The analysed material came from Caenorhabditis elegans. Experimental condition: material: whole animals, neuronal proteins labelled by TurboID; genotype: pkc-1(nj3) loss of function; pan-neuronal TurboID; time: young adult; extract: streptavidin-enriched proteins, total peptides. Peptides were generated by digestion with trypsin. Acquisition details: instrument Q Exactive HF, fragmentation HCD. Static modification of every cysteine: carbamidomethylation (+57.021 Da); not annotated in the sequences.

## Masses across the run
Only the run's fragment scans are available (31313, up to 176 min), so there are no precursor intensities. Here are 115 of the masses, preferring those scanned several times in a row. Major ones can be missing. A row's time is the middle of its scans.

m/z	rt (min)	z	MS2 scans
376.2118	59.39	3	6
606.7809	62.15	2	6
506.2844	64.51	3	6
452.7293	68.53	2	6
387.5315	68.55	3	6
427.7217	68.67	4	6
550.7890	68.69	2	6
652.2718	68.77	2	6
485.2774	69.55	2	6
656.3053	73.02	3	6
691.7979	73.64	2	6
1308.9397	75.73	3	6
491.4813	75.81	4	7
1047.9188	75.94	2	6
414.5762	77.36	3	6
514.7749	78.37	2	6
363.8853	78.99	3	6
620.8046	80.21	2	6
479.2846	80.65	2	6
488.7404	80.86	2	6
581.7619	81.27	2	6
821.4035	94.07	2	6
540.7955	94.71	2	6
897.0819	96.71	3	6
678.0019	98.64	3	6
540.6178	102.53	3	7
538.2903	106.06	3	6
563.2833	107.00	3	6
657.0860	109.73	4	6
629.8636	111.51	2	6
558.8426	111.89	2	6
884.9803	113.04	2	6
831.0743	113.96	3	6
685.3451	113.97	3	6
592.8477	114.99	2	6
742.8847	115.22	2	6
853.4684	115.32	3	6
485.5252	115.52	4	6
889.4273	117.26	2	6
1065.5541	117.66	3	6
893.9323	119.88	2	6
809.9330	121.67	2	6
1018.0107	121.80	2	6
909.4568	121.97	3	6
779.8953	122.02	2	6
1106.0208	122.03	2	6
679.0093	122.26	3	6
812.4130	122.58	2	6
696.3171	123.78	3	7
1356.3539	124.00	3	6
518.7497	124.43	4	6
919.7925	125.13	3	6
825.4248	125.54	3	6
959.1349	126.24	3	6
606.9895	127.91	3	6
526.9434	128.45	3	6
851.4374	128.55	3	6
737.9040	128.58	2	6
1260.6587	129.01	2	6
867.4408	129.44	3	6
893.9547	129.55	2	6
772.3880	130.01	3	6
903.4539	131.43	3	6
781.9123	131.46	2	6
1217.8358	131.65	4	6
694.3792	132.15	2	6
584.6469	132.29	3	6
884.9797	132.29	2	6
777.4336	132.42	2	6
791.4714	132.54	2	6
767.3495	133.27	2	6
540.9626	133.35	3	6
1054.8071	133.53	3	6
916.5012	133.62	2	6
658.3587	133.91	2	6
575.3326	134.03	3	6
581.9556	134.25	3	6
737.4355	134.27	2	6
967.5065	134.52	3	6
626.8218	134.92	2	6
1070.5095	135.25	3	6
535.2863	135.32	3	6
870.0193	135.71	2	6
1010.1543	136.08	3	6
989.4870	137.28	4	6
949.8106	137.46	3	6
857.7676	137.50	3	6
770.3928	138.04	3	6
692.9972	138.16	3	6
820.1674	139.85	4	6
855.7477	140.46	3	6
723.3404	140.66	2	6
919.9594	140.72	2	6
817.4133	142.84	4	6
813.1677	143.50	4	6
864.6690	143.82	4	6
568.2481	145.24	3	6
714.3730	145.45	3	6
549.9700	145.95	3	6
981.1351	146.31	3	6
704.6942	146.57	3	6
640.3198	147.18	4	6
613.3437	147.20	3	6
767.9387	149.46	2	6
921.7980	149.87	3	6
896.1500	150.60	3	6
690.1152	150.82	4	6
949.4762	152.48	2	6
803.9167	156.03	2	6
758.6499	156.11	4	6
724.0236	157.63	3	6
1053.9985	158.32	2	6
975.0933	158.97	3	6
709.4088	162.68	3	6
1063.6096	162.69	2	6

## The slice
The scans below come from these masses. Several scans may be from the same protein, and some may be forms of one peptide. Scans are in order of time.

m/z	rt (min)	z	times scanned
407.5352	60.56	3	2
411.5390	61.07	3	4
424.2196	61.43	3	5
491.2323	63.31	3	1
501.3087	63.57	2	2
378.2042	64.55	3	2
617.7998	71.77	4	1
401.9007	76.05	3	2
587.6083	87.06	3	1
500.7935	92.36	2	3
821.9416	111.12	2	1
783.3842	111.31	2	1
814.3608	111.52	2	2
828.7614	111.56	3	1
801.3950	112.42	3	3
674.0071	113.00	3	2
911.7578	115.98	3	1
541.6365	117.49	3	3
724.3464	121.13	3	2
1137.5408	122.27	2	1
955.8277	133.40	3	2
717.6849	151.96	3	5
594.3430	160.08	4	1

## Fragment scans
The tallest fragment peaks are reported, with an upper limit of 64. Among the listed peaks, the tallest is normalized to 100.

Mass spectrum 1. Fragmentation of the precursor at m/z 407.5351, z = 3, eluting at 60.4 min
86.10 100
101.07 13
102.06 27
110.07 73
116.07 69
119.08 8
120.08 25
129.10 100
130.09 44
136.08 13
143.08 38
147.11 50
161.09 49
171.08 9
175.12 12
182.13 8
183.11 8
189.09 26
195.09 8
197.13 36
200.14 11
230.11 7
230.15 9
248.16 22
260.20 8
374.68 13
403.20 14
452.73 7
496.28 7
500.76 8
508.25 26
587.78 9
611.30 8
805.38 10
Candidate: TSTSTRNYYK, 0.80
Fragment matches:
m/z 129.10: y1-H2O
m/z 130.09: y1-NH3
m/z 136.08: imm. Y
m/z 147.11: y1
m/z 161.09: a2
m/z 171.08: b2-H2O
m/z 189.09: b2
m/z 374.68: b7²⁺
m/z 508.25: y8-NH3²⁺

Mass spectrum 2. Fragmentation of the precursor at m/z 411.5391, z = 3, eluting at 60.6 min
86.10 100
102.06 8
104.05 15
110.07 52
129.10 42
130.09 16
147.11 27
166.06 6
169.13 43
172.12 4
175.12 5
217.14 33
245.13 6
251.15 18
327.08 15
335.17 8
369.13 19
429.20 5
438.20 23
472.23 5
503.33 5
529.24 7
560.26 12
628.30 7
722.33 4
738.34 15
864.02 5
Candidate: LMLHEHHGMK, 0.99
Fragment matches:
m/z 86.10: imm. L/I
m/z 102.06: imm. E
m/z 104.05: imm. M
m/z 110.07: imm. H
m/z 129.10: y1-H2O
m/z 130.09: y1-NH3
m/z 147.11: y1
m/z 217.14: a2
m/z 245.13: b2
m/z 251.15: int LH
m/z 335.17: y3
m/z 429.20: y7-H2O²⁺
m/z 438.20: y7²⁺
m/z 472.23: y4
m/z 560.26: y9²⁺
m/z 738.34: y6

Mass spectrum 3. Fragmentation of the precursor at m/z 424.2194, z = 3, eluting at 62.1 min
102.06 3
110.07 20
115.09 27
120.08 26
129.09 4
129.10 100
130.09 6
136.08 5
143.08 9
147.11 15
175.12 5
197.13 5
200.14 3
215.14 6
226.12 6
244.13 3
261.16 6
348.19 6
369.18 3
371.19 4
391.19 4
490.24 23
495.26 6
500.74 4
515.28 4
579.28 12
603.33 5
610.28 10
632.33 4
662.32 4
Candidate: AAKFDKDFSNK, 0.99
Fragment matches:
m/z 115.09: a2
m/z 120.08: imm. F
m/z 129.10: y1-H2O
m/z 130.09: y1-NH3
m/z 143.08: b2
m/z 147.11: y1
m/z 244.13: y2-NH3
m/z 261.16: y2
m/z 348.19: y3
m/z 495.26: y4
m/z 500.74: y8²⁺
m/z 610.28: y5

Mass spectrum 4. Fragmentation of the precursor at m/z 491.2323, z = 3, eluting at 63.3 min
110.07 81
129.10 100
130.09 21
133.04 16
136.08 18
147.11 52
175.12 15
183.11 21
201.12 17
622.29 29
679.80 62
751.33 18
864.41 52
Candidate: LDNQHLESECVK, 0.90
Fragment matches:
m/z 110.07: imm. H
m/z 129.10: y1-H2O
m/z 130.09: y1-NH3
m/z 133.04: imm. C(cam)
m/z 147.11: y1
m/z 201.12: a2
m/z 622.29: y5
m/z 679.80: y11²⁺
m/z 751.33: y6
m/z 864.41: y7

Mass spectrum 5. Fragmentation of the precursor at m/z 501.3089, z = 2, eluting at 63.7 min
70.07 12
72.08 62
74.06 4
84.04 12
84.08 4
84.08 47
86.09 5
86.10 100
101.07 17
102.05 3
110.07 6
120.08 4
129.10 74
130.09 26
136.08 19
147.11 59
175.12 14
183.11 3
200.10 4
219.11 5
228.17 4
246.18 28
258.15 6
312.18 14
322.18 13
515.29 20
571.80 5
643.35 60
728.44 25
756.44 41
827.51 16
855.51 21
Candidate: no confident match

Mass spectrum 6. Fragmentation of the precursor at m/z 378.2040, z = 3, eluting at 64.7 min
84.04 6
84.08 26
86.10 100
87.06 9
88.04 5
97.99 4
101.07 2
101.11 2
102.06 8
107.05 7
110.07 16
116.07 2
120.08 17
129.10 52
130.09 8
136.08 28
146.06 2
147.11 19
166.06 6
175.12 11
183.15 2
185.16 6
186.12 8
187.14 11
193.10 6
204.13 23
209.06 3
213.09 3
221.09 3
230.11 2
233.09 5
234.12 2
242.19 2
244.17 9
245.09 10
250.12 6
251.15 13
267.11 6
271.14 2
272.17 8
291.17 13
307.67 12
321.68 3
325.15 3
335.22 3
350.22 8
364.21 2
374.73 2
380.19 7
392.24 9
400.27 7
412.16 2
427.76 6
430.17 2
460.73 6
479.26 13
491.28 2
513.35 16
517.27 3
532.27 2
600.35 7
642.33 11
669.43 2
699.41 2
Candidate: VLHEYISSGK, 0.99
Fragment matches:
m/z 84.04: imm. E-H2O
m/z 84.08: imm. K-NH3
m/z 86.10: imm. L/I
m/z 101.11: imm. K
m/z 102.06: imm. E
m/z 110.07: imm. H
m/z 129.10: y1-H2O
m/z 130.09: y1-NH3
m/z 136.08: imm. Y
m/z 147.11: y1
m/z 185.16: a2
m/z 186.12: y2-H2O
m/z 204.13: y2
m/z 251.15: int LH
m/z 267.11: int HE
m/z 291.17: y3
m/z 350.22: b3
m/z 380.19: int LHE
m/z 430.17: int HEY
m/z 460.73: y8²⁺
m/z 479.26: b4
m/z 491.28: y5
m/z 517.27: y9²⁺
m/z 642.33: b5

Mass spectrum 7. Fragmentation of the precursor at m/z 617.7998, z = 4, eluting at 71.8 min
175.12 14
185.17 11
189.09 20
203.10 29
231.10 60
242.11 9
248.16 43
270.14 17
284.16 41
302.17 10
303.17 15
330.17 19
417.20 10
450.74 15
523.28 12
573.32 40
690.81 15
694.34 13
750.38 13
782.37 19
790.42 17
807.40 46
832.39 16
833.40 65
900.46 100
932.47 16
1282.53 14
Candidate: GTTEGGDHLSNEELKPTEPVETK, 0.60
Fragment matches:
m/z 242.11: b3-H2O
m/z 248.16: y2
m/z 330.17: int VET
m/z 450.74: y8²⁺
m/z 573.32: y5
m/z 833.40: b16²⁺
m/z 900.46: y8

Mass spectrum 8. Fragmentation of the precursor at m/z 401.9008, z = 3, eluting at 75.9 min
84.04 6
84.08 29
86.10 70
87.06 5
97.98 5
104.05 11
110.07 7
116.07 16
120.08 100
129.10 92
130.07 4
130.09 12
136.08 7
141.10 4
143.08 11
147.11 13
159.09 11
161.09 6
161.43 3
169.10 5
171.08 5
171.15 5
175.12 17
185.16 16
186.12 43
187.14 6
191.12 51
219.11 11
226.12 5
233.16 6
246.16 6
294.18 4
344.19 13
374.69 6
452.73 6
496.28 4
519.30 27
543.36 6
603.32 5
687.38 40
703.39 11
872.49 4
Candidate: AFIGKPAPQFK, 0.99
Fragment matches:
m/z 84.04: imm. Q-NH3
m/z 84.08: imm. K-NH3
m/z 86.10: imm. L/I
m/z 120.08: imm. F
m/z 129.10: y1-H2O
m/z 130.09: y1-NH3
m/z 141.10: int PA-CO
m/z 147.11: y1
m/z 169.10: int PA
m/z 186.12: int GK
m/z 191.12: a2
m/z 219.11: b2
m/z 226.12: int PQ
m/z 294.18: y2
m/z 344.19: y6²⁺
m/z 519.30: y4
m/z 687.38: y6
m/z 872.49: y8

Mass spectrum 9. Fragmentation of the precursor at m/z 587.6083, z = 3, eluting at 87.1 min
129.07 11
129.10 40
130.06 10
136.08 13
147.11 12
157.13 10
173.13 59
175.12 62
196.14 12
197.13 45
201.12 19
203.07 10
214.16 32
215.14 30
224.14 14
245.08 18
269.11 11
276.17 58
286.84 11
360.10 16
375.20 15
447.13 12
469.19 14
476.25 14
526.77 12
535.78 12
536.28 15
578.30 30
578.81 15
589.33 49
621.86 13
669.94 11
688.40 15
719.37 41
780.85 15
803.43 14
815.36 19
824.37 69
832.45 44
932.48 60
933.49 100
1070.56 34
Candidate: LSDEDMHTLNSIETR, 0.99
Fragment matches:
m/z 173.13: a2
m/z 175.12: y1
m/z 197.13: int TL-H2O
m/z 201.12: b2
m/z 203.07: int SD
m/z 215.14: int TL
m/z 245.08: int DE
m/z 269.11: int MH
m/z 276.17: y2
m/z 360.10: int DED
m/z 447.13: int SDED
m/z 526.77: y9-H2O²⁺
m/z 535.78: y9²⁺
m/z 536.28: y9²⁺+i
m/z 719.37: y6
m/z 780.85: y13²⁺
m/z 815.36: y14-H2O²⁺
m/z 824.37: y14²⁺
m/z 832.45: y7
m/z 933.49: y8
m/z 1070.56: y9

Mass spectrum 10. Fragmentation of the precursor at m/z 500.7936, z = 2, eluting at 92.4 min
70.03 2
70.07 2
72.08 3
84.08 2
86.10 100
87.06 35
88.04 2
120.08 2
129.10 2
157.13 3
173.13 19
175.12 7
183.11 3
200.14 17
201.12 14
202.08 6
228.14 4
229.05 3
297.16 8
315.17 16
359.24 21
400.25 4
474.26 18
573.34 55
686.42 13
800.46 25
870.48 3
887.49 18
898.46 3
Candidate: LSNIVDLAR, 0.99
Fragment matches:
m/z 72.08: imm. V
m/z 86.10: imm. L/I
m/z 87.06: imm. N
m/z 88.04: imm. D
m/z 173.13: a2
m/z 175.12: y1
m/z 183.11: b2-H2O
m/z 200.14: int NI-CO
m/z 201.12: b2
m/z 202.08: int SN
m/z 228.14: int NI
m/z 297.16: b3-H2O
m/z 315.17: b3
m/z 359.24: y3
m/z 474.26: y4
m/z 573.34: y5
m/z 686.42: y6
m/z 800.46: y7
m/z 887.49: y8

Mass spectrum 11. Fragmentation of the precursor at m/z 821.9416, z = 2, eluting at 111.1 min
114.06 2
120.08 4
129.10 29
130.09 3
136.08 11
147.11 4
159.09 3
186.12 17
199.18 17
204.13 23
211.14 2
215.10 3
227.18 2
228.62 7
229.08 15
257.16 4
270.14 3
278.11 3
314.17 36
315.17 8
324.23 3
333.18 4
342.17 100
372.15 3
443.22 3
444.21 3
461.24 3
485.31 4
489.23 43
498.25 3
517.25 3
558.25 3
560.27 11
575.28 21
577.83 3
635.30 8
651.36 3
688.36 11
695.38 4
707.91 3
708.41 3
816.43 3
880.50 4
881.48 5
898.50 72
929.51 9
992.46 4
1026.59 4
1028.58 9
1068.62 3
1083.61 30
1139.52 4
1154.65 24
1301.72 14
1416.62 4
Candidate: [Acetyl]-ADLFAGKPLINQEGK, 0.99
Fragment matches:
m/z 114.06: b1
m/z 120.08: imm. F
m/z 129.10: y1-H2O
m/z 130.09: y1-NH3
m/z 147.11: y1
m/z 186.12: y2-H2O
m/z 199.18: int LI-CO
m/z 204.13: y2
m/z 211.14: int PL
m/z 227.18: int LI
m/z 229.08: b2
m/z 257.16: int AGK
m/z 314.17: a3
m/z 315.17: y3-H2O
m/z 324.23: int PLI
m/z 333.18: y3
m/z 342.17: b3
m/z 372.15: int NQE
m/z 443.22: y4-H2O
m/z 444.21: y4-NH3
m/z 461.24: y4
m/z 489.23: b4
m/z 558.25: y5-NH3
m/z 560.27: b5
m/z 575.28: y5
m/z 577.83: y11²⁺
m/z 651.36: y12²⁺
m/z 688.36: y6
m/z 707.91: y13²⁺
m/z 708.41: y13²⁺+i
m/z 880.50: y8-H2O
m/z 881.48: y8-NH3
m/z 898.50: y8
m/z 1026.59: y9
m/z 1068.62: b10
m/z 1083.61: y10
m/z 1154.65: y11
m/z 1301.72: y12
Apparently also in the isolation window: VDLSTVVLSPM[Oxidation]PGAIK [z=2] - b2 215.10, y5 485.31, y8 816.43, y9 929.51, y10 1028.58

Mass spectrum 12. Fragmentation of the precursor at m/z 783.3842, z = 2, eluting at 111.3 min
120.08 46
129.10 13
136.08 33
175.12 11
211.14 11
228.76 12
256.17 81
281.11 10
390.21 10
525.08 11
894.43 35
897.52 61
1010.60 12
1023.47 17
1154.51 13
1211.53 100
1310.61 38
Candidate: AAIVGMEDEFISGAR, 0.99
Fragment matches:
m/z 120.08: imm. F
m/z 175.12: y1
m/z 256.17: b3
m/z 390.21: y4
m/z 894.43: y8
m/z 1023.47: y9
m/z 1154.51: y10
m/z 1211.53: y11
m/z 1310.61: y12

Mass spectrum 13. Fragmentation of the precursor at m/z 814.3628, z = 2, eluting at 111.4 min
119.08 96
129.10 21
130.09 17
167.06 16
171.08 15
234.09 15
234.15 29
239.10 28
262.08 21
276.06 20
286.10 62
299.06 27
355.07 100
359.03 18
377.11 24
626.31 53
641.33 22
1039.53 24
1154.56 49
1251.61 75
Candidate: CSECAEGSSKLFPR, 0.25
Fragment matches:
m/z 377.11: b3
m/z 626.31: y11²⁺
m/z 1251.61: y11

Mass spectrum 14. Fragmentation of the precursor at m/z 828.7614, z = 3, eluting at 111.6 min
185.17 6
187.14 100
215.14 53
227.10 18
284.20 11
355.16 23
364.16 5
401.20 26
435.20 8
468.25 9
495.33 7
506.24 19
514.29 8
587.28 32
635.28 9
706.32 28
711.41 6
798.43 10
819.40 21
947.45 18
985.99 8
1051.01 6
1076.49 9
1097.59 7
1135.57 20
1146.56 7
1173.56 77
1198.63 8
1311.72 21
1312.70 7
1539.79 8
Candidate: TLADISSEKGPVLPEQLAEAAGCK, 0.99
Fragment matches:
m/z 187.14: a2
m/z 215.14: b2
m/z 227.10: int PE
m/z 355.16: int PEQ
m/z 364.16: y3
m/z 401.20: b4
m/z 435.20: y4
m/z 468.25: int LPEQ
m/z 506.24: y5
m/z 514.29: b5
m/z 587.28: y11²⁺
m/z 635.28: y6
m/z 706.32: y7
m/z 819.40: y8
m/z 947.45: y9
m/z 985.99: y19²⁺
m/z 1076.49: y10
m/z 1135.57: y22²⁺
m/z 1173.56: y11
m/z 1198.63: b12
m/z 1311.72: b13
m/z 1539.79: y15

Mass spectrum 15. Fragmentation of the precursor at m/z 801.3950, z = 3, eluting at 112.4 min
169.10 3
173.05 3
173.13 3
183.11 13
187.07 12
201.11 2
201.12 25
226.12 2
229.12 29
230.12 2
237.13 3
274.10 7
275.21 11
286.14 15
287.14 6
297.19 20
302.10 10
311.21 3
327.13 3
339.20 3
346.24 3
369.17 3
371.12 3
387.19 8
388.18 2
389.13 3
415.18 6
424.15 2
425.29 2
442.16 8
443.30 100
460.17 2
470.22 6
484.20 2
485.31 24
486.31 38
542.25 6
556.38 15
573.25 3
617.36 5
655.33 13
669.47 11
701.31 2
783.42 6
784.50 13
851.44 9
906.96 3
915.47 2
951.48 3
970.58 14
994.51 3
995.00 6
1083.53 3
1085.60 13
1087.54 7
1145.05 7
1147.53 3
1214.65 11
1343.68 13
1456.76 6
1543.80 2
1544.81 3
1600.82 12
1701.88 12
Candidate: IDGESAQTGSLEEDWDLLPAKK, 0.99
Fragment matches:
m/z 169.10: int PA
m/z 173.05: int DG
m/z 187.07: int GE
m/z 201.12: a2
m/z 229.12: b2
m/z 230.12: int QT
m/z 274.10: int GES
m/z 275.21: y2
m/z 286.14: b3
m/z 287.14: int SAQ
m/z 297.19: int PAK
m/z 302.10: int DGE
m/z 346.24: y3
m/z 387.19: a4
m/z 388.18: int SAQT
m/z 389.13: int DGES
m/z 415.18: b4
m/z 425.29: y4-H2O
m/z 443.30: y4
m/z 484.20: b5-H2O
m/z 556.38: y5
m/z 573.25: b6
m/z 669.47: y6
m/z 701.31: b7
m/z 784.50: y7
m/z 851.44: y15²⁺
m/z 906.96: y16-NH3²⁺
m/z 915.47: y16²⁺
m/z 970.58: y8
m/z 994.51: y18²⁺
m/z 995.00: y18²⁺+i
m/z 1085.60: y9
m/z 1087.54: y20²⁺
m/z 1145.05: y21²⁺
m/z 1214.65: y10
m/z 1343.68: y11
m/z 1456.76: y12
m/z 1543.80: y13
m/z 1544.81: y13+i
m/z 1600.82: y14
m/z 1701.88: y15

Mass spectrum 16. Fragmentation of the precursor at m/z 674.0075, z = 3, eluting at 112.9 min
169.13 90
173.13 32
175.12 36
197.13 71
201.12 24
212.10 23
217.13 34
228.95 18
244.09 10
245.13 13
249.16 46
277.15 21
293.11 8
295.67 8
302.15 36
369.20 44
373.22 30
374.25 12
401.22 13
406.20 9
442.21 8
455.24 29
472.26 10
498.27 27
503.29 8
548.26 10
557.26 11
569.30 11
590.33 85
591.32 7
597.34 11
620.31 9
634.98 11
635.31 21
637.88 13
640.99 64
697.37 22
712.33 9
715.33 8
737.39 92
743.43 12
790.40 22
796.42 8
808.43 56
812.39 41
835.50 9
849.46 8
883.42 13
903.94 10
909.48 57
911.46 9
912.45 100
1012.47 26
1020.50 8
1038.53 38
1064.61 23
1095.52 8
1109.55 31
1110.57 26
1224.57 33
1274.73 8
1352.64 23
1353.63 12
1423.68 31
Candidate: VPPFGVAQDAETAFSEAKR, 0.99
Fragment matches:
m/z 169.13: a2
m/z 175.12: y1
m/z 197.13: b2
m/z 217.13: int PF-CO
m/z 244.09: int QD
m/z 245.13: int PF
m/z 295.67: y5²⁺
m/z 302.15: int PFG
m/z 369.20: y6²⁺
m/z 374.25: y3
m/z 401.22: int PFGV
m/z 455.24: y8²⁺
m/z 472.26: int PFGVA
m/z 498.27: b5
m/z 503.29: y4
m/z 569.30: int PPFGVA
m/z 590.33: y5
m/z 597.34: b6
m/z 640.99: y18³⁺
m/z 712.33: y13²⁺
m/z 737.39: y6
m/z 790.40: y15²⁺
m/z 808.43: y7
m/z 903.94: y17-NH3²⁺
m/z 909.48: y8
m/z 911.46: b9
m/z 912.45: y17²⁺
m/z 1020.50: y9-H2O
m/z 1038.53: y9
m/z 1109.55: y10
m/z 1224.57: y11
m/z 1352.64: y12
m/z 1423.68: y13

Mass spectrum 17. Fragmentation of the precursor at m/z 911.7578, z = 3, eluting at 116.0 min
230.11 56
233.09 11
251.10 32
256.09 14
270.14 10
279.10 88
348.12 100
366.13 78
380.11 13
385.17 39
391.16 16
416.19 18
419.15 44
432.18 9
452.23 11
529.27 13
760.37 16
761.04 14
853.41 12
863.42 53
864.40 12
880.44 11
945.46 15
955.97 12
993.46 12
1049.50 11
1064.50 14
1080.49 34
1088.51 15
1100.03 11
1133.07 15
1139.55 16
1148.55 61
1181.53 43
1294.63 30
Candidate: unidentified

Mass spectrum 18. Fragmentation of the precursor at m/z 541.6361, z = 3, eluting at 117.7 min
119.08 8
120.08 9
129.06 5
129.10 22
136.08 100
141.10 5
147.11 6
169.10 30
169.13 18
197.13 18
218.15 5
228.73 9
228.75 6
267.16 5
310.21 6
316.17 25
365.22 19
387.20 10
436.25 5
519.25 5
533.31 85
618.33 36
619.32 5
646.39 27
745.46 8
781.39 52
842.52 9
Candidate: AGDKFVYPVLPAFAK, 0.99
Fragment matches:
m/z 120.08: imm. F
m/z 129.06: b2
m/z 129.10: y1-H2O
m/z 136.08: imm. Y
m/z 141.10: int PA-CO
m/z 147.11: y1
m/z 169.10: int PA
m/z 169.13: int PV-CO
m/z 197.13: int PV
m/z 218.15: y2
m/z 267.16: y5²⁺
m/z 310.21: int PVL
m/z 316.17: int PAF
m/z 365.22: y3
m/z 387.20: int PAFA
m/z 436.25: y4
m/z 519.25: b5
m/z 533.31: y5
m/z 618.33: b6
m/z 646.39: y6
m/z 745.46: y7
m/z 781.39: b7
m/z 842.52: y8

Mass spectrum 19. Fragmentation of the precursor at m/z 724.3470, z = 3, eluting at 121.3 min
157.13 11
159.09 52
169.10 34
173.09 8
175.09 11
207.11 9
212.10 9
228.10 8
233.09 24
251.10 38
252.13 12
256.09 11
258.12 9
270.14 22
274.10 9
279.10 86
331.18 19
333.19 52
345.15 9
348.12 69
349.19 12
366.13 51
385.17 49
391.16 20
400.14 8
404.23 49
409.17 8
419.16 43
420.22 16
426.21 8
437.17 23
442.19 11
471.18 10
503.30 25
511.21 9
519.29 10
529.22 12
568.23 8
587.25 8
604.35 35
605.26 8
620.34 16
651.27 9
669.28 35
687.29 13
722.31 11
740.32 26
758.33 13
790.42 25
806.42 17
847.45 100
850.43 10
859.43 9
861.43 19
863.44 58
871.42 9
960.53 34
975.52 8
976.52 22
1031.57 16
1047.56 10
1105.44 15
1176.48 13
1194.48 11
Candidate: no reliable match

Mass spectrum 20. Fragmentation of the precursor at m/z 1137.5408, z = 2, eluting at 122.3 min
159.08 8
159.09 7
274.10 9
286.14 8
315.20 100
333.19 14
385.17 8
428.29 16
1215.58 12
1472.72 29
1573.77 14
Against scan 15, this peptide measures about 128.10 Da lighter. Shared peaks include that scan's b3. Moved by the same mass: scan 15's y4 to 315.20 (y3 here), y5 to 428.29 (y4 here), y11 to 1215.58 (y10 here), y14 to 1472.72 (y13 here), y15 to 1573.77 (y14 here).
Candidate: IDGESAQTGSLEEDWDLLPAK, 0.90
Fragment matches:
m/z 159.08: int SA
m/z 159.09: imm. W
m/z 274.10: int GES
m/z 286.14: b3
m/z 315.20: y3
m/z 428.29: y4
m/z 1215.58: y10
m/z 1472.72: y13
m/z 1573.77: y14

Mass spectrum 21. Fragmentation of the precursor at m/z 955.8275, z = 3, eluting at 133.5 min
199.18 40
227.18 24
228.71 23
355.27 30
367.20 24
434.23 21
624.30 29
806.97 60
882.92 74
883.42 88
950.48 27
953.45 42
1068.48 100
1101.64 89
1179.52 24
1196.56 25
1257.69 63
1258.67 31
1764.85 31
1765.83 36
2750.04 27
Candidate: ILQNYEIKVPPFGVAQDAETAFSEAK, 0.60
Fragment matches:
m/z 199.18: a2
m/z 227.18: b2
m/z 434.23: y4
m/z 882.92: y17²⁺
m/z 883.42: y17²⁺+i
m/z 953.45: y9
m/z 1068.48: y10
m/z 1101.64: b9
m/z 1179.52: y11-NH3
m/z 1196.56: y11
m/z 1764.85: y17

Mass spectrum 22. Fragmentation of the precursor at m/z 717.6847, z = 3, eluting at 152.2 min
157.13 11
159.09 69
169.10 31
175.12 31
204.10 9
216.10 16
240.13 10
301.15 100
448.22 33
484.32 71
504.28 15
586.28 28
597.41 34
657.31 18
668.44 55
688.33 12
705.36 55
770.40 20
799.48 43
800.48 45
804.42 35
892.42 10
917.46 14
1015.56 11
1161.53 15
Candidate: GKDDAVALFDEWVEKFPAN, 0.99
Fragment matches:
m/z 159.09: imm. W
m/z 169.10: b2-NH3
m/z 204.10: y2
m/z 301.15: b3
m/z 448.22: y4
m/z 504.28: int VEKF
m/z 586.28: b6
m/z 657.31: b7
m/z 688.33: y6-NH3
m/z 705.36: y6
m/z 770.40: b8
m/z 804.42: y7
m/z 917.46: b9
m/z 1161.53: b11

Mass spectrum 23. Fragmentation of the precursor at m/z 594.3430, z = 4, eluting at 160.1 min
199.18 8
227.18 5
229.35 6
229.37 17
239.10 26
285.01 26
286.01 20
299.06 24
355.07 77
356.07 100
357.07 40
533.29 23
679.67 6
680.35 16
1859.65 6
Candidate: IITADKDKVSAILVNIFGGIMR, 0.60
Fragment matches:
m/z 199.18: a2
m/z 227.18: b2
m/z 533.29: y5
m/z 680.35: y6

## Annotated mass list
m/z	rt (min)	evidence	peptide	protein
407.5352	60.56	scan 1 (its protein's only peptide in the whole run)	TSTSTRNYYK (uncertain)	DUF4148 domain-containing protein (Q9N338), if the peptide is right (rests on one peptide)
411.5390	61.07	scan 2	LMLHEHHGMK	suca-1
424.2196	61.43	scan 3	AAKFDKDFSNK	crt-1
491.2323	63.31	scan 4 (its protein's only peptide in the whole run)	LDNQHLESECVK	csn-4 (rests on one peptide)
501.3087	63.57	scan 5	no label	-
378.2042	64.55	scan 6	VLHEYISSGK	exc-15
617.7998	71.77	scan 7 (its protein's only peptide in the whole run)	GTTEGGDHLSNEELKPTEPVETK (uncertain)	ADP-ribosylation factor GTPase-activating protein 1 (P90904), if the peptide is right (rests on one peptide)
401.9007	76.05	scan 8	AFIGKPAPQFK	prdx-2
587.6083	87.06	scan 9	LSDEDMHTLNSIETR	exc-15
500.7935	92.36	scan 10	LSNIVDLAR	suca-1
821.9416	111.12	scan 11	[Acetyl]-ADLFAGKPLINQEGK	C35B1.5
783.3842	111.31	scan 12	AAIVGMEDEFISGAR	dnpp-1
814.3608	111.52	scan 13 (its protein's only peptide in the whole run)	CSECAEGSSKLFPR (only a guess)	cdc-25.3, if the peptide is right (rests on one peptide)
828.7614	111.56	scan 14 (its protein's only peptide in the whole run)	TLADISSEKGPVLPEQLAEAAGCK	rips-1 (rests on one peptide)
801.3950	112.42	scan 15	IDGESAQTGSLEEDWDLLPAKK	crt-1
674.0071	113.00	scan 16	VPPFGVAQDAETAFSEAKR	suca-1
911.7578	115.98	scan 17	no label	-
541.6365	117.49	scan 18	AGDKFVYPVLPAFAK	mpc-2
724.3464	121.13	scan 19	no label	-
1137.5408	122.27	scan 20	IDGESAQTGSLEEDWDLLPAK	crt-1
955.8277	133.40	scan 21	ILQNYEIKVPPFGVAQDAETAFSEAK (uncertain)	suca-1, if the peptide is right
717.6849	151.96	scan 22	GKDDAVALFDEWVEKFPAN	C35B1.5
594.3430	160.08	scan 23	IITADKDKVSAILVNIFGGIMR (uncertain)	suca-1, if the peptide is right

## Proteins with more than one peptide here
- Scans 2, 10 and 16: 3 peptides of Succinate--CoA ligase [ADP-forming] subunit beta, mitochondrial (suca-1, P53588). These scans cover residues 24-33, 42-60 and 415-423 of its 435 residues. Scans 21 and 23 may belong here too.
- Scans 3, 15 and 20: 3 peptides of Calreticulin (crt-1, P27798). These scans cover residues 73-83 and 181-202 of its 395 residues.
- Scans 6 and 9: 2 peptides of NADP-dependent oxidoreductase domain-containing protein (exc-15, Q22352). These scans cover residues 60-69 and 286-300 of its 333 residues.
- Scans 11 and 22: 2 peptides of Thioredoxin domain-containing protein (C35B1.5, O45060). These scans cover residues 2-16 and 133-151 of its 151 residues.